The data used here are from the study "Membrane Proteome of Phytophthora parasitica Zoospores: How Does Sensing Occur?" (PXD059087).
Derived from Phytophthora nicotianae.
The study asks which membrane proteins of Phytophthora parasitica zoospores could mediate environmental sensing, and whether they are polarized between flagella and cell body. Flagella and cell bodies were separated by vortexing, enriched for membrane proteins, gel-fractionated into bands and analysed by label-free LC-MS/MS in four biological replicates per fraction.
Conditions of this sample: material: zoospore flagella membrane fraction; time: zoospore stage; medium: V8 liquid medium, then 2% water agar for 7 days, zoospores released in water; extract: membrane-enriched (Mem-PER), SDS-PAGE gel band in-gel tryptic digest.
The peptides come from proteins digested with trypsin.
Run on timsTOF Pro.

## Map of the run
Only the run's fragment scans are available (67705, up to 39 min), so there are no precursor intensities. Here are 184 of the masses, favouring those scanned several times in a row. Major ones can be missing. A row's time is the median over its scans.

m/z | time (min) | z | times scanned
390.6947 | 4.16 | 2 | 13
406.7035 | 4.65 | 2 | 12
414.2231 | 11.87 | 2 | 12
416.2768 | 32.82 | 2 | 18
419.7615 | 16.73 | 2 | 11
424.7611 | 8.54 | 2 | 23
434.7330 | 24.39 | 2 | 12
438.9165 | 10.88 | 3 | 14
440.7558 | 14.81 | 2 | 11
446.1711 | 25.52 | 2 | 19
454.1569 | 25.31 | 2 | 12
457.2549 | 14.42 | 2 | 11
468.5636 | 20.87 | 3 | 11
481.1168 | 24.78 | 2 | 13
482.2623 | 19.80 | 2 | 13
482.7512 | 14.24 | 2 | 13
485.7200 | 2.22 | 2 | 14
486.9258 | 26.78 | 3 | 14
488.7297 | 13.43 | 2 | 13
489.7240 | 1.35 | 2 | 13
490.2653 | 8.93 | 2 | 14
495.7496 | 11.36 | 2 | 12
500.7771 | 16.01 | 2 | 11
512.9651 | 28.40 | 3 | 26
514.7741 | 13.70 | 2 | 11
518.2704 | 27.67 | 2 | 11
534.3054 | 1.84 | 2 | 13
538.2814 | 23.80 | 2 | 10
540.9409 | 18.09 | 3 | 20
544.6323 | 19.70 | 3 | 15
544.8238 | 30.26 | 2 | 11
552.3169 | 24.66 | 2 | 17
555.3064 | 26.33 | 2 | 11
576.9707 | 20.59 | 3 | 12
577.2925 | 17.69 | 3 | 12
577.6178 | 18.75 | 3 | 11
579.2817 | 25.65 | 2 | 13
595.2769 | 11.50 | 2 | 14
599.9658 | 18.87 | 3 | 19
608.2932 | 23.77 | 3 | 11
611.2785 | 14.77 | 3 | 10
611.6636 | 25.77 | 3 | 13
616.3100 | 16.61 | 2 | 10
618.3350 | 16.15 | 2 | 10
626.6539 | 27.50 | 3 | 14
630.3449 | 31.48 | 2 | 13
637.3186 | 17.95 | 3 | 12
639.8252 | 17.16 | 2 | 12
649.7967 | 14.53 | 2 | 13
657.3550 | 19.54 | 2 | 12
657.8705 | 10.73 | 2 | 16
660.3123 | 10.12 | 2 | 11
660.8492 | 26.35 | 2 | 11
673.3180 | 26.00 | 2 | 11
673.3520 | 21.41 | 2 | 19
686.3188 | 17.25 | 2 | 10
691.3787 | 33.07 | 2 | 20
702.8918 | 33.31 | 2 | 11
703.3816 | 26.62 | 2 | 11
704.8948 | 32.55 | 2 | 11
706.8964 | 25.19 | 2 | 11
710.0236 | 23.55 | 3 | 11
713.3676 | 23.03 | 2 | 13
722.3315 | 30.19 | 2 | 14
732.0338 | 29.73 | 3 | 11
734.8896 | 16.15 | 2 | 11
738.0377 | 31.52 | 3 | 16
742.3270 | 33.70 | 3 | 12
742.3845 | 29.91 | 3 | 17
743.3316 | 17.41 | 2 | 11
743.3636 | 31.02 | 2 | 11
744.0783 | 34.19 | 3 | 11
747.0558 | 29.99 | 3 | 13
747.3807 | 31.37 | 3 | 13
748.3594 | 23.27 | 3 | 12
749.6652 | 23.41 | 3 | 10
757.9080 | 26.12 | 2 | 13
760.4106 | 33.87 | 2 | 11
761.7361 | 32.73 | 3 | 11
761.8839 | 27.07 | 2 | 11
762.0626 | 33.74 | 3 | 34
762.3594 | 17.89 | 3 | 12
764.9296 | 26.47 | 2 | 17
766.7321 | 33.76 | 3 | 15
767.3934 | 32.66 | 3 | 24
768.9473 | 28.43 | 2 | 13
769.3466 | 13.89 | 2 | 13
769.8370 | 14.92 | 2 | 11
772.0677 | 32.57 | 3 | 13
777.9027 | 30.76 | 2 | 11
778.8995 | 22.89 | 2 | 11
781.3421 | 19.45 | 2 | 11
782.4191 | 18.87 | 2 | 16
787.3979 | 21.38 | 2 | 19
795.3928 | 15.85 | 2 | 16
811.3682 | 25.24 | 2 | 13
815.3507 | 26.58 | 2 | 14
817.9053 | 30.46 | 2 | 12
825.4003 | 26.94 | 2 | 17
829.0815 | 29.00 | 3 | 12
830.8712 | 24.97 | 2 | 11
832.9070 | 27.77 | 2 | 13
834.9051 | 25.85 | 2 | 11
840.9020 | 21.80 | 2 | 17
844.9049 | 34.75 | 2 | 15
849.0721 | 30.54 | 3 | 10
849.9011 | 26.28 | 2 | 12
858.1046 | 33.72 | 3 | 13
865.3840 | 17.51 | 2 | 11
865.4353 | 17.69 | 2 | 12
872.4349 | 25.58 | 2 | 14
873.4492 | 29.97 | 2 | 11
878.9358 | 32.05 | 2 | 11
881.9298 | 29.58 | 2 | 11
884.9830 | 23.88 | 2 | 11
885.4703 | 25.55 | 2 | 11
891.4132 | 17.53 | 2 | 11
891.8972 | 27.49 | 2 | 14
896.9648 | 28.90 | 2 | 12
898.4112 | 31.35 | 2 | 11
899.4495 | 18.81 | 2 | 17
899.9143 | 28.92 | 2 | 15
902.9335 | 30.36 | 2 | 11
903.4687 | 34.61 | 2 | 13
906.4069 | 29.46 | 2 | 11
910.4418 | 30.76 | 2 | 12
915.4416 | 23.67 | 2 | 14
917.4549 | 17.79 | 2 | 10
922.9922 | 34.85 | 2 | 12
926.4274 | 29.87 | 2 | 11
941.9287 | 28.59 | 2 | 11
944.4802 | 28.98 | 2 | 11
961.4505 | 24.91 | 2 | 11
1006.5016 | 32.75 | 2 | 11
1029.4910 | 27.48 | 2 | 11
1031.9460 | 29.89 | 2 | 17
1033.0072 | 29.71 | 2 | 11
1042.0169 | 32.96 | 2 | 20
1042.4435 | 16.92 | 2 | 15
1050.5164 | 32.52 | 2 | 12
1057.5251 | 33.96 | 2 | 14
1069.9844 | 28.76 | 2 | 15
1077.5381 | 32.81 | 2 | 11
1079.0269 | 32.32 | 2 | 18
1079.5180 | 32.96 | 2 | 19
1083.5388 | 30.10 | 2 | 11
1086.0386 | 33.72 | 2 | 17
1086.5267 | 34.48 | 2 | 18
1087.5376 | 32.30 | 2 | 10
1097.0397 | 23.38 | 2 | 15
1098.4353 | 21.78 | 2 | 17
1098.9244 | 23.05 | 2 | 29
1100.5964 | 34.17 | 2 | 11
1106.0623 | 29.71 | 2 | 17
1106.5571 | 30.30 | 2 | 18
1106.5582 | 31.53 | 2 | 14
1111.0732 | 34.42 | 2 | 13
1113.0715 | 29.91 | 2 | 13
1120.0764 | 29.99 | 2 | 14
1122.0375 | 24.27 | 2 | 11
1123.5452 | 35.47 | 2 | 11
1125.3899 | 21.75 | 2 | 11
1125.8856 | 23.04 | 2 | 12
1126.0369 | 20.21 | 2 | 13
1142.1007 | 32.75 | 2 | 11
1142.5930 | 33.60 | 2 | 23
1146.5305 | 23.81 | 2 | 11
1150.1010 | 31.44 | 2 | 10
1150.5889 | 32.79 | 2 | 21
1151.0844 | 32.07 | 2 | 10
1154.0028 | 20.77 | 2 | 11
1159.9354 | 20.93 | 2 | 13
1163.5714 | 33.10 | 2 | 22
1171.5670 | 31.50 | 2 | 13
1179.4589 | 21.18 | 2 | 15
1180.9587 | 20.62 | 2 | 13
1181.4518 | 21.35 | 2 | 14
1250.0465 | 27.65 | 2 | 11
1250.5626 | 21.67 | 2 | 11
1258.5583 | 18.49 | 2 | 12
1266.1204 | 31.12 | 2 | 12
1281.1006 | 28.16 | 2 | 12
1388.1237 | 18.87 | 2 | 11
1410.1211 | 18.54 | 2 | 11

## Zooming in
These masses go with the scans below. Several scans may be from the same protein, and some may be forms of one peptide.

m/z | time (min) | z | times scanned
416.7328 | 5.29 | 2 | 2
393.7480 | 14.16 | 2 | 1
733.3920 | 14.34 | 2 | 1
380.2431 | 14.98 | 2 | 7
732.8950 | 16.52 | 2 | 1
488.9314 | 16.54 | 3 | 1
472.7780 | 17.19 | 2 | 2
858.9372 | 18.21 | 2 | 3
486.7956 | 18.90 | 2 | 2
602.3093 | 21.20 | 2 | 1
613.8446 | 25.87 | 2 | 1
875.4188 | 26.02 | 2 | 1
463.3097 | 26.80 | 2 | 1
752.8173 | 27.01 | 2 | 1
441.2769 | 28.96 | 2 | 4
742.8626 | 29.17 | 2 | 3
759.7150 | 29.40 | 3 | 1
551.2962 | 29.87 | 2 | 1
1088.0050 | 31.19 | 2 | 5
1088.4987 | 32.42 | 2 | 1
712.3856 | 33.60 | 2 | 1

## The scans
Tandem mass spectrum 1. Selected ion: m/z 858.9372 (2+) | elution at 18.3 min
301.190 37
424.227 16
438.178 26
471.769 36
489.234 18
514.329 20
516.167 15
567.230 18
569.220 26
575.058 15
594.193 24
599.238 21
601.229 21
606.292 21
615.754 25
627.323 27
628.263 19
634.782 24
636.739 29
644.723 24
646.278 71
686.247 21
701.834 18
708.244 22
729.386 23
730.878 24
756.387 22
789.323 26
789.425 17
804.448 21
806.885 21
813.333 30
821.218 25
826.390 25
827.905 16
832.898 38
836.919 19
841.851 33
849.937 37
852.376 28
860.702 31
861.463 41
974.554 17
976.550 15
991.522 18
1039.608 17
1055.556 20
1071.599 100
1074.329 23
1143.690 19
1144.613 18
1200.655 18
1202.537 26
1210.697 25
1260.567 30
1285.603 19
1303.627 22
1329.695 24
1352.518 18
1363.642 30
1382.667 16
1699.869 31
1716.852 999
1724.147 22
Top hit: TSAQEEPIGSTTTLPGK
Match probability: 0.99
Not ruled out: none close
Identified fragments:
y3+	301.19
b6-H2O+	628.26
b6+	646.28
y14++	729.39
y15-NH3++	756.39
y8+	804.45
parent-H2O++	849.94
y9+	861.46
y10+	974.55
y11+	1071.60
y12+	1200.66
b12+	1202.54
b13-H2O+	1285.60
b13+	1303.63
y13+	1329.70

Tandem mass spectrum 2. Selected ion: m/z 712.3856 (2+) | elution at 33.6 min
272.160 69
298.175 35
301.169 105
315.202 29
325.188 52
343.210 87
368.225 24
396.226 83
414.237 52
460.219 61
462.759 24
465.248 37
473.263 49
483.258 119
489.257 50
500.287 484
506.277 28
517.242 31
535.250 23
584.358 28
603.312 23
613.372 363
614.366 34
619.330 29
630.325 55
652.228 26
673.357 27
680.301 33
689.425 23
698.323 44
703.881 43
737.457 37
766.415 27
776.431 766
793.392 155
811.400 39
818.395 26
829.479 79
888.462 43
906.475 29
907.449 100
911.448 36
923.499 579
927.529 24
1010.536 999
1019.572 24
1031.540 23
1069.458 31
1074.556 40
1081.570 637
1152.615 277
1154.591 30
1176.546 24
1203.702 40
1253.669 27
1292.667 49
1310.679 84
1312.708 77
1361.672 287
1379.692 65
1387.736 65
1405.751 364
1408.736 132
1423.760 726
Top hit: IGTAASFYLPLDR
Match probability: 0.99
Not ruled out: none close
Identified fragments:
b3+	272.16
b4-H2O+	325.19
b5-H2O+	396.23
b5+	414.24
b6-H2O+	483.26
y4+	500.29
y5+	613.37
b7-H2O+	630.33
parent-NH3++	703.88
y6+	776.43
b8-H2O+	793.39
b8+	811.40
b9-H2O+	906.48
y7+	923.50
y8+	1010.54
y9+	1081.57
y10+	1152.62
y11+	1253.67
y12-H2O+	1292.67
y12+	1310.68
parent+	1423.76

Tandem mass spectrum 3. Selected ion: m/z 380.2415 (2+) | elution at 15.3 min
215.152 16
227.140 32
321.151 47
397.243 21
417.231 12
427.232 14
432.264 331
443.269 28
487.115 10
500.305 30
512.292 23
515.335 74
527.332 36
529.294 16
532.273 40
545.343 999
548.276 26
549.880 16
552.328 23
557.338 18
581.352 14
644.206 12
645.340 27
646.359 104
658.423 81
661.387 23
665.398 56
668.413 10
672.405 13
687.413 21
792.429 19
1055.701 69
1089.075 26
Top hit: TILSVAR
Match probability: 0.75
Not ruled out: none close
Identified fragments:
b4-H2O+	397.24
y4+	432.26
y5-H2O+	527.33
y5+	545.34
y6+	658.42

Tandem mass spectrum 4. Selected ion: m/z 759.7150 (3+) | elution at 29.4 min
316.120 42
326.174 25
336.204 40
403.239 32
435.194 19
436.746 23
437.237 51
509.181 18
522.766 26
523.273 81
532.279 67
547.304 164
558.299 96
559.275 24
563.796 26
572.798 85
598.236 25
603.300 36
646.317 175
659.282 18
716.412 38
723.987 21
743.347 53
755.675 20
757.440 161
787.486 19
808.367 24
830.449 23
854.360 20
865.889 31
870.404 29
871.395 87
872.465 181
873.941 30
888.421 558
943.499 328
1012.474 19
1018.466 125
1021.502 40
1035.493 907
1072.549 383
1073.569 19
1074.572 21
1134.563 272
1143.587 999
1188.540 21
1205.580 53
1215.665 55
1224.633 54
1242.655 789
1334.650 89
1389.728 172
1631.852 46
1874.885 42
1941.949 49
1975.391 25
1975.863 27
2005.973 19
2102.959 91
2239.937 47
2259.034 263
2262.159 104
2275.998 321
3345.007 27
Top hit: HVVGPGPIDAEAVFQNNEEVR
Match probability: 0.99
Not ruled out: none close
Identified fragments:
int(PID)	326.17
b3+	336.20
y3+	403.24
b9++	436.75
y4+	532.28
b6+	547.30
y9-NH3++	559.28
y10++	603.30
y5+	646.32
y6-NH3+	743.35
b8+	757.44
y7-H2O+	870.40
y7-NH3+	871.40
b9+	872.47
y7+	888.42
b10+	943.50
y8-NH3+	1018.47
y8+	1035.49
b11+	1072.55
y9+	1134.56
b12+	1143.59
y10+	1205.58
b13-H2O+	1224.63
b13+	1242.66
y11+	1334.65
b14+	1389.73
b16+	1631.85
b18+	1874.89
y18+	1941.95

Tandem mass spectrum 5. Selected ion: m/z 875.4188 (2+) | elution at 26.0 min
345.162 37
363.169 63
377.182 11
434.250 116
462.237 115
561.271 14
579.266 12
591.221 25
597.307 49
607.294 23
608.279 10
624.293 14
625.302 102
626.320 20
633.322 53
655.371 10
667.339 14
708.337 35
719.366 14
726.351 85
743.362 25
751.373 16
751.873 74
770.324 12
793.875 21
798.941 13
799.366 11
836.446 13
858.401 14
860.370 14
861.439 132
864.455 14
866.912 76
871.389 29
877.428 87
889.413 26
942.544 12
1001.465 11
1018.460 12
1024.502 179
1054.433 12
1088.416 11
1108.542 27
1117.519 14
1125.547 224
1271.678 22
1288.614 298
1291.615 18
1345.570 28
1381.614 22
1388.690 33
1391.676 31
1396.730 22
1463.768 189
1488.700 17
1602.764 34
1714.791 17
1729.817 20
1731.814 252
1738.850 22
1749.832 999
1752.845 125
Top hit: FTNVYTYEVDGNTVK
Match probability: 0.99
Not ruled out: none close
Identified fragments:
b3-H2O+	345.16
b3+	363.17
int(NVY)	377.18
b4+	462.24
a5+	597.31
b5-H2O+	607.29
b5-NH3+	608.28
b5+	625.30
y6+	633.32
b6-H2O+	708.34
b6+	726.35
y13++	751.37
y8+	861.44
parent-NH3++	866.91
b7+	889.41
b8+	1018.46
y9+	1024.50
b9+	1117.52
y10+	1125.55
y11+	1288.61
y14+	1602.76

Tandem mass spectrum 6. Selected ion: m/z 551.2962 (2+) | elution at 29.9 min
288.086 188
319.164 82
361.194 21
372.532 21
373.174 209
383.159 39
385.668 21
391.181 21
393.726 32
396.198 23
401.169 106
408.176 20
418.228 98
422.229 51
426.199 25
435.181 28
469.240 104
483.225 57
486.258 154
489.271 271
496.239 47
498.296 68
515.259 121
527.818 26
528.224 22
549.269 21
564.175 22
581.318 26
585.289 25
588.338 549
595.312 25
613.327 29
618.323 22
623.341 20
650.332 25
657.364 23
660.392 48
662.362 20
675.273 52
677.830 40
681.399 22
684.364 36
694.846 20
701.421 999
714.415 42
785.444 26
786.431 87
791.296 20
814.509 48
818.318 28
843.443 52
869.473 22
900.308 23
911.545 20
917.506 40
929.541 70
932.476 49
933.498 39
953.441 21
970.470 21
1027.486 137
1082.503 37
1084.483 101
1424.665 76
Top hit: N[+0.9840]GDILVAVDGK
Match probability: 0.98
Not ruled out: none close
Identified fragments:
b3+	288.09
y3+	319.16
a4+	373.17
b4-H2O+	383.16
b4+	401.17
y4+	418.23
y5+	489.27
b5-H2O+	496.24
y6+	588.34
b6-H2O+	595.31
b6+	613.33
b7+	684.36
y7+	701.42
y8+	814.51
y9-H2O+	911.55
y9+	929.54

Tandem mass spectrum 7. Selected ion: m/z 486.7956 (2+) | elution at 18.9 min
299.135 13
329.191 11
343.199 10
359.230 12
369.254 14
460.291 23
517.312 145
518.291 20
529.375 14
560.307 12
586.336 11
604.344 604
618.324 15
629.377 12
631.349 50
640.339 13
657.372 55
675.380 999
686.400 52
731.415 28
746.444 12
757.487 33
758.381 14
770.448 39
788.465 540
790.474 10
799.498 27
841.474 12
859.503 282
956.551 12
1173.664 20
Top hit: LAIASGTLAR
Match probability: 0.99
Not ruled out: none close
Identified fragments:
y7-H2O++	329.19
int(AIAS)	343.20
b4+	369.25
y4+	460.29
y5+	517.31
y6-H2O+	586.34
y6+	604.34
y7-H2O+	657.37
y7+	675.38
y8-H2O+	770.45
y8+	788.47
y9+	859.50

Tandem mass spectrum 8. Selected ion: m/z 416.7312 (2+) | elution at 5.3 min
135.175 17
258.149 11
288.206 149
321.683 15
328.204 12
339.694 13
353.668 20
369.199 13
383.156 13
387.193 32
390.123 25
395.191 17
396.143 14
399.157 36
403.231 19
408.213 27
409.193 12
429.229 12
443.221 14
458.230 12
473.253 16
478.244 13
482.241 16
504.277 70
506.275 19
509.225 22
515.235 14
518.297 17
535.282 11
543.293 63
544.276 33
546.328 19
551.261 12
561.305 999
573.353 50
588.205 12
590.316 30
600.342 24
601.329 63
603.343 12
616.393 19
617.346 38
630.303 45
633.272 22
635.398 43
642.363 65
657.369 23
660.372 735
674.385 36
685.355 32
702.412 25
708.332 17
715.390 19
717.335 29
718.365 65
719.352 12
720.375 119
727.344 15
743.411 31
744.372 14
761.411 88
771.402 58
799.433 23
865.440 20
Top hit: ATVGTDIR
Match probability: 0.98
Not ruled out: none close
Identified fragments:
y2+	288.21
y6-H2O++	321.68
y3+	403.23
parent-NH3++	408.21
y4+	504.28
y5-H2O+	543.29
y5-NH3+	544.28
y5+	561.31
y6-H2O+	642.36
y6+	660.37
y7-H2O+	743.41
y7+	761.41

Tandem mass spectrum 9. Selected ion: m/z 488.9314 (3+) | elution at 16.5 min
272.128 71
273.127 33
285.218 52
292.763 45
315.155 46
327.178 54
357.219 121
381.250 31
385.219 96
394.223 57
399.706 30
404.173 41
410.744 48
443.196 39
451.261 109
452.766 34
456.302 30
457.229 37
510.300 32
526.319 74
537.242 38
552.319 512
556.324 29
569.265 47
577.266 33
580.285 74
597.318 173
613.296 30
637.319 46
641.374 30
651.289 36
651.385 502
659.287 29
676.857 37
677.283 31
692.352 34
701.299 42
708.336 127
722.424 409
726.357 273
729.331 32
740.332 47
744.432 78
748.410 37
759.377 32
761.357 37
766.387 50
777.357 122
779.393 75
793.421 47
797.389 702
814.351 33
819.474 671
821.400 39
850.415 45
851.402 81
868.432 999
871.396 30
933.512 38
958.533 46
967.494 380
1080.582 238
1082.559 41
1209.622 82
Top hit: LAAELVAAEANQHK
Match probability: 0.99
Not ruled out: none close
Identified fragments:
y3-H2O+	394.22
y5-NH3+	580.29
y5+	597.32
y6-H2O+	708.34
y6+	726.36
y7-H2O+	779.39
y7+	797.39
y8-H2O+	850.42
y8-NH3+	851.40
y8+	868.43
y9+	967.49
y10+	1080.58
y11+	1209.62

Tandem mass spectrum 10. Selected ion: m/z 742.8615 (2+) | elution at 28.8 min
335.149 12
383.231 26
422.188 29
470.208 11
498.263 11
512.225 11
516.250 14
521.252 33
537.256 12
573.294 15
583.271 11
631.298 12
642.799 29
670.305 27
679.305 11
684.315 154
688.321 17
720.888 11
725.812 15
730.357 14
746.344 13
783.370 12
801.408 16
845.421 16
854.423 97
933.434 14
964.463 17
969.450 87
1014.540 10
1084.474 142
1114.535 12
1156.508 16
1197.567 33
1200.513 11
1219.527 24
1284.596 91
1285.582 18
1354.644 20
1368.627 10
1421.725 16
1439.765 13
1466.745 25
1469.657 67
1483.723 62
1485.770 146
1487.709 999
Top hit: SISLDDGIYVSC[+57.0215]R
Match probability: 0.99
Not ruled out: none close
Identified fragments:
y2+	335.15
b4-H2O+	383.23
y3+	422.19
b5-H2O+	498.26
y4+	521.25
b6+	631.30
y11++	642.80
b7-H2O+	670.31
y5+	684.32
b7+	688.32
b8+	801.41
y7+	854.42
b9+	964.46
y8+	969.45
y9+	1084.47
y10+	1197.57
y11+	1284.60

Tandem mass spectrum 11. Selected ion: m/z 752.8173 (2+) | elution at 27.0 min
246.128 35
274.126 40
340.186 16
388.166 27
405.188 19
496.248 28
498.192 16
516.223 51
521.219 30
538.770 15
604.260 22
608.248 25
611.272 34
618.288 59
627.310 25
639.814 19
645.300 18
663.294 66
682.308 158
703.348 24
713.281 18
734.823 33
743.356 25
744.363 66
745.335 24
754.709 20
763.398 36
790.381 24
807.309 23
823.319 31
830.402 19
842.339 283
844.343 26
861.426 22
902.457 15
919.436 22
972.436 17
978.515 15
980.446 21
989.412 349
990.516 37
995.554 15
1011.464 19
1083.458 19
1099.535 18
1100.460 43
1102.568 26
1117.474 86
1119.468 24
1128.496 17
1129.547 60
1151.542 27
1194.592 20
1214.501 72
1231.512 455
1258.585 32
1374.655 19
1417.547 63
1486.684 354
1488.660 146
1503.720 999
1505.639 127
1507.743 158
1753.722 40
Top hit: SWNQFC[+57.0215]ADDSFK
Match probability: 0.99
Not ruled out: none close
Identified fragments:
a2+	246.13
b2+	274.13
b3+	388.17
y4+	496.25
b4+	516.22
y5+	611.27
b5+	663.29
y6+	682.31
b6+	823.32
y7+	842.34
y8+	989.41
y9-NH3+	1100.46
y9+	1117.47
y10-NH3+	1214.50
y10+	1231.51

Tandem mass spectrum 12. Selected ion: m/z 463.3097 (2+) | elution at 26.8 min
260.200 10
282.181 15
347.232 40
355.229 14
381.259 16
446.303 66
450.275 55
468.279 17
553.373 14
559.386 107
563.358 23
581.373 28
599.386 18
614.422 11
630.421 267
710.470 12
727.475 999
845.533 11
Top hit: VVPAIVSLK
Match probability: 0.99
Not ruled out: none close
Identified fragments:
y2+	260.20
int(PAI)	282.18
y3+	347.23
y7-H2O++	355.23
y4+	446.30
y5+	559.39
int(PAIVSL)	581.37
y6+	630.42
y7+	727.48

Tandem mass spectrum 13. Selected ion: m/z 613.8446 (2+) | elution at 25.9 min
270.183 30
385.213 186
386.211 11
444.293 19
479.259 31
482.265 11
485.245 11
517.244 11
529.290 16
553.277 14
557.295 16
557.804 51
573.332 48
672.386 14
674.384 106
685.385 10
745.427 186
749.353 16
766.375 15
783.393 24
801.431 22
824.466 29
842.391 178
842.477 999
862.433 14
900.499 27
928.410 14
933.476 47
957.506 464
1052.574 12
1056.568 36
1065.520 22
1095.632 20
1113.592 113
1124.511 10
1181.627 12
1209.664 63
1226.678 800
Top hit: LGVDPATEGLVR
Match probability: 0.99
Not ruled out: none close
Identified fragments:
b3+	270.18
b4+	385.21
y4+	444.29
y9++	479.26
b5+	482.27
y11++	557.30
y5+	573.33
y6+	674.38
y7+	745.43
b8+	783.39
y8-H2O+	824.47
y8+	842.48
y9+	957.51
b11+	1052.57
y10+	1056.57
y11+	1113.59
parent+	1226.68

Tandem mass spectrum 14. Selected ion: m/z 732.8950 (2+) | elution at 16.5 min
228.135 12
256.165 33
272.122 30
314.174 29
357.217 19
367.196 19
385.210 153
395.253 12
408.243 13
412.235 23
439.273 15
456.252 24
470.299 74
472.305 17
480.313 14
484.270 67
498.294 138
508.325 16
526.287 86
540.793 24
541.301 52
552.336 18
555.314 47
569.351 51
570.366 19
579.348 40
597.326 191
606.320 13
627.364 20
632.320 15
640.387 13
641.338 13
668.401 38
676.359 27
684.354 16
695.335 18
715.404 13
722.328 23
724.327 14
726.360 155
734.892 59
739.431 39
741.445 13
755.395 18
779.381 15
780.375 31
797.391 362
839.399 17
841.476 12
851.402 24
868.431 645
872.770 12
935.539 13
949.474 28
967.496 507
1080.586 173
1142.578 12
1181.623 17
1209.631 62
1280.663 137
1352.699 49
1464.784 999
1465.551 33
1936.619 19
The same neutral mass as scan 9, at another charge and at about the same time. Recurring here: scan 9's y6+, y7+, y8+, y9+, y10+ and y11+.
Top hit: LAAELVAAEANQHK
Match probability: 0.99
Not ruled out: none close
Identified fragments:
b3+	256.17
int(AEL)	314.17
a4+	357.22
b4-H2O+	367.20
b4+	385.21
y3+	412.24
a5+	470.30
b5+	498.29
y10++	540.79
b6-H2O+	579.35
y12-NH3++	632.32
b7+	668.40
y13++	676.36
y6+	726.36
b8+	739.43
y7-H2O+	779.38
y7-NH3+	780.38
y7+	797.39
y8-NH3+	851.40
y8+	868.43
y9-H2O+	949.47
y9+	967.50
y10+	1080.59
b12+	1181.62
y11+	1209.63
y12+	1280.66
parent+	1464.78

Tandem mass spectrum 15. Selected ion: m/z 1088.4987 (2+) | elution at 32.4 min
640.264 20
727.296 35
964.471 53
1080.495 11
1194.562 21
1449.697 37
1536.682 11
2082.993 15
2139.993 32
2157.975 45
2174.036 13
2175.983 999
Top hit: FFDTESPGN[+0.9840]GSATGFVVDAEK
Match probability: 0.40
Not ruled out: none close
Identified fragments:
b5+	640.26
b6+	727.30
y15+	1449.70
parent+	2175.98

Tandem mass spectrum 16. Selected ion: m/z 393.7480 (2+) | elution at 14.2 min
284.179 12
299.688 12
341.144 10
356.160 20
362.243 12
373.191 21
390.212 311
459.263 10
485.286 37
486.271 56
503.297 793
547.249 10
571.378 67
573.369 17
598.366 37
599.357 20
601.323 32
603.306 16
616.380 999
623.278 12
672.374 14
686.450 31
Top hit: GIILTNR
Match probability: 0.80
Not ruled out: none close
Identified fragments:
y5-H2O++	299.69
y3+	390.21
y4-H2O+	485.29
y4-NH3+	486.27
y4+	503.30
y5-H2O+	598.37
y5-NH3+	599.36
y5+	616.38

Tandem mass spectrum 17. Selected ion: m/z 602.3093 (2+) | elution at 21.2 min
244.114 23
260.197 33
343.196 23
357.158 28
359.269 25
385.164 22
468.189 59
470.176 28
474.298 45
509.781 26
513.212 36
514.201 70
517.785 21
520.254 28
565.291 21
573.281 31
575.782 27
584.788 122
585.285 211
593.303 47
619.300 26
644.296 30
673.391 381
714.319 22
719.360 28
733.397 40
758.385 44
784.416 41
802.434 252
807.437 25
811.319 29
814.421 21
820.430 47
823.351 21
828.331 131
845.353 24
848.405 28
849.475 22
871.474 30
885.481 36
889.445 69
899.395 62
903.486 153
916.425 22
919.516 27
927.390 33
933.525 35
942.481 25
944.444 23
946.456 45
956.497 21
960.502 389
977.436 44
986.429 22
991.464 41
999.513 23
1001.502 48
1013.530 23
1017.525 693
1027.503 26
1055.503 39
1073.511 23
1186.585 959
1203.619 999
Top hit: WGGTEAQDVLK
Match probability: 0.99
Not ruled out: none close
Identified fragments:
y2+	260.20
y3+	359.27
y4+	474.30
b5-H2O+	513.21
parent-H2O++	593.30
y6+	673.39
y7-H2O+	784.42
y7+	802.43
b8-NH3+	828.33
b8+	845.35
y8-H2O+	885.48
y8+	903.49
b9-NH3+	927.39
y9-H2O+	942.48
y9+	960.50
y10-H2O+	999.51
y10+	1017.53

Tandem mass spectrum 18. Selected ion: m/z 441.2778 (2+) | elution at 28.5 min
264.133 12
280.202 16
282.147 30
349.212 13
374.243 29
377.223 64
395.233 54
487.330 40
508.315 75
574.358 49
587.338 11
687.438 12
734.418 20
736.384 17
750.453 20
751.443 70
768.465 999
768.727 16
Top hit: ISPPILNK
Match probability: 0.85
Not ruled out: none close
Identified fragments:
int(SPP)	282.15
y3+	374.24
b4-H2O+	377.22
b4+	395.23
y4+	487.33
b5+	508.32
y7-H2O+	750.45
y7-NH3+	751.44
y7+	768.47

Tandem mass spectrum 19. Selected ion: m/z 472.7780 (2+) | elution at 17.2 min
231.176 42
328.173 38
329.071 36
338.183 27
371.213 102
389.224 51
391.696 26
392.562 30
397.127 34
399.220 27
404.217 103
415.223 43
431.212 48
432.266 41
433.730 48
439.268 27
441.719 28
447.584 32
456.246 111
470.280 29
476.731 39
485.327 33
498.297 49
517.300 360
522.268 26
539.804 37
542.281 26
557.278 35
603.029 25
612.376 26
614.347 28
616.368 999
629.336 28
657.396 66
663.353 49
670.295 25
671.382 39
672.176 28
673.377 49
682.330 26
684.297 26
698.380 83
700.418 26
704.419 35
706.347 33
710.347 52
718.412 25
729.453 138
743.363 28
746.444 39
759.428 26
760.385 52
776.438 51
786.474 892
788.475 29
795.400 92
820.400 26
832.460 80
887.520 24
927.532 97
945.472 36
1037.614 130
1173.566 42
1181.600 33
Top hit: GTGLVIDAAK
Match probability: 0.95
Not ruled out: none close
Identified fragments:
y4+	404.22
y5+	517.30
y6+	616.37
y7+	729.45
y8+	786.47
y9+	887.52

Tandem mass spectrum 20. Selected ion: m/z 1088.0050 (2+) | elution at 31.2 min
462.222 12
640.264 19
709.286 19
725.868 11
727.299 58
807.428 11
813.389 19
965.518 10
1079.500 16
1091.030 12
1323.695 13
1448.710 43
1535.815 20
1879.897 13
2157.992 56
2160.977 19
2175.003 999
Top hit: FFDTESPGNGSATGFVVDAEK
Match probability: 0.60
Not ruled out: none close
Identified fragments:
y4+	462.22
b5+	640.26
b6-H2O+	709.29
b6+	727.30
y7+	807.43
parent-NH3++	1079.50
y15+	1448.71
parent+	2175.00

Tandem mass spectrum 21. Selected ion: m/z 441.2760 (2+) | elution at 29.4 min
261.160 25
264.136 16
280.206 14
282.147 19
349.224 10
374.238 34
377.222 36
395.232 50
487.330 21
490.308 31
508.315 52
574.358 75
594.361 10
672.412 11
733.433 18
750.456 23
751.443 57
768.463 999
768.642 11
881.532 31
Same precursor as scan 18. Shared peaks include scan 18's b4+, b5+, y3+, y4+ and y7+.
Top hit: ISPPILNK
Match probability: 0.95
Not ruled out: none close
Identified fragments:
y2+	261.16
int(SPP-H2O)	264.14
int(SPP)	282.15
y3+	374.24
b4-H2O+	377.22
b4+	395.23
y4+	487.33
b5-H2O+	490.31
b5+	508.32
y7-H2O+	750.46
y7-NH3+	751.44
y7+	768.46

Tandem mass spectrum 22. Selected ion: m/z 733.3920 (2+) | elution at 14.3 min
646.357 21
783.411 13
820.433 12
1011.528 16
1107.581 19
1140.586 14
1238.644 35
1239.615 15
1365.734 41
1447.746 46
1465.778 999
Top hit: VQVQDLHSVTPSR
Match probability: 0.90
Not ruled out: none close
Identified fragments:
y6+	646.36
y7+	783.41
b7+	820.43
y9+	1011.53
b10+	1107.58
y11+	1238.64
parent+	1465.78

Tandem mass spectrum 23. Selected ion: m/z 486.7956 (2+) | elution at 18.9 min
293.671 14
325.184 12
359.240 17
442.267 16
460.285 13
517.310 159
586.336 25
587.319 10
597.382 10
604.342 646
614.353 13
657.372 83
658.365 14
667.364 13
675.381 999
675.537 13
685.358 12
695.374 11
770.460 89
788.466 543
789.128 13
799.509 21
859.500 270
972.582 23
Same precursor as scan 7 and at about the same time. Shared peaks include that scan's y4+, y5+, y6+, y7+, y8+ and y9+.
Top hit: LAIASGTLAR
Match probability: 0.99
Not ruled out: none close
Identified fragments:
y6-H2O++	293.67
y3+	359.24
y4+	460.29
y5+	517.31
y6-H2O+	586.34
y6-NH3+	587.32
y6+	604.34
b7+	614.35
y7-H2O+	657.37
y7+	675.38
y8-H2O+	770.46
y8+	788.47
y9+	859.50
parent+	972.58

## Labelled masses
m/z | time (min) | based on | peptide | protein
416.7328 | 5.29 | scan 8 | ATVGTDIR | PDZ domain-containing protein C23G3.12c (A0A0W8CSV7)
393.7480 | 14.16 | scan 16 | GIILTNR (uncertain) | PDZ domain-containing protein C23G3.12c (A0A0W8CSV7), if the peptide is right
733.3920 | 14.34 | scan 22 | VQVQDLHSVTPSR | PDZ domain-containing protein C23G3.12c (A0A0W8CSV7)
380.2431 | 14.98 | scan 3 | TILSVAR (uncertain) | PDZ domain-containing protein C23G3.12c (A0A0W8CSV7), if the peptide is right
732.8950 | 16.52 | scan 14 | LAAELVAAEANQHK | PDZ domain-containing protein C23G3.12c (A0A0W8CSV7)
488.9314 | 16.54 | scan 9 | LAAELVAAEANQHK | PDZ domain-containing protein C23G3.12c (A0A0W8CSV7)
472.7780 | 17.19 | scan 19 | GTGLVIDAAK | PDZ domain-containing protein C23G3.12c (A0A0W8CSV7)
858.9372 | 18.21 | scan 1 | TSAQEEPIGSTTTLPGK | PDZ domain-containing protein C23G3.12c (A0A0W8CSV7)
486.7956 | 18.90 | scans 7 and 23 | LAIASGTLAR | PDZ domain-containing protein C23G3.12c (A0A0W8CSV7)
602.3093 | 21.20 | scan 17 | WGGTEAQDVLK | PDZ domain-containing protein C23G3.12c (A0A0W8CSV7)
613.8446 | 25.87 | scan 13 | LGVDPATEGLVR | PDZ domain-containing protein C23G3.12c (A0A0W8CSV7)
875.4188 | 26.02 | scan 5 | FTNVYTYEVDGNTVK | Transmembrane protein (A0A0W8BVG1)
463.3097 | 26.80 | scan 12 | VVPAIVSLK | PDZ domain-containing protein C23G3.12c (A0A0W8CSV7)
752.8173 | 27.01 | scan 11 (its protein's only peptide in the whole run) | SWNQFC[+57.0215]ADDSFK | Uncharacterized protein (W2JBS9) (rests on one peptide)
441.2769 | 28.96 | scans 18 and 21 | ISPPILNK | a variant or close relative of Transmembrane protein (A0A0W8BVG1)
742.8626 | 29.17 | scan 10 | SISLDDGIYVSC[+57.0215]R | PDZ domain-containing protein C23G3.12c (A0A0W8CSV7)
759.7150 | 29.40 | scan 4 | HVVGPGPIDAEAVFQNNEEVR | PDZ domain-containing protein C23G3.12c (A0A0W8CSV7)
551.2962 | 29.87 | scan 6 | N[+0.9840]GDILVAVDGK | PDZ domain-containing protein C23G3.12c (A0A0W8CSV7)
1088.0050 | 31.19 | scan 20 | FFDTESPGNGSATGFVVDAEK (uncertain) | PDZ domain-containing protein C23G3.12c (A0A0W8CSV7), if the peptide is right
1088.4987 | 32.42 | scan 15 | FFDTESPGN[+0.9840]GSATGFVVDAEK (only a guess) | PDZ domain-containing protein C23G3.12c (A0A0W8CSV7), if the peptide is right
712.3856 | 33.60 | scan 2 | IGTAASFYLPLDR | PDZ domain-containing protein C23G3.12c (A0A0W8CSV7)

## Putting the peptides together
- Scans 1, 2, 4, 6, 7, 8, 9, 10, 12, 13, 14, 17, 19, 22 and 23: 13 peptides of PDZ domain-containing protein C23G3.12c (AM587_10008234, A0A0W8CSV7). These scans cover residues 106-119, 129-137, 171-191, 228-235, 245-254, 306-318, 352-363, 435-447, 581-597, 629-638, 868-889 and 954-966 of its 1124 residues. Scans 3, 15, 16 and 20 may belong here too.
- Scans 5, 18 and 21: 2 peptides of Transmembrane protein (AM587_10009338, A0A0W8BVG1) or of its close relatives.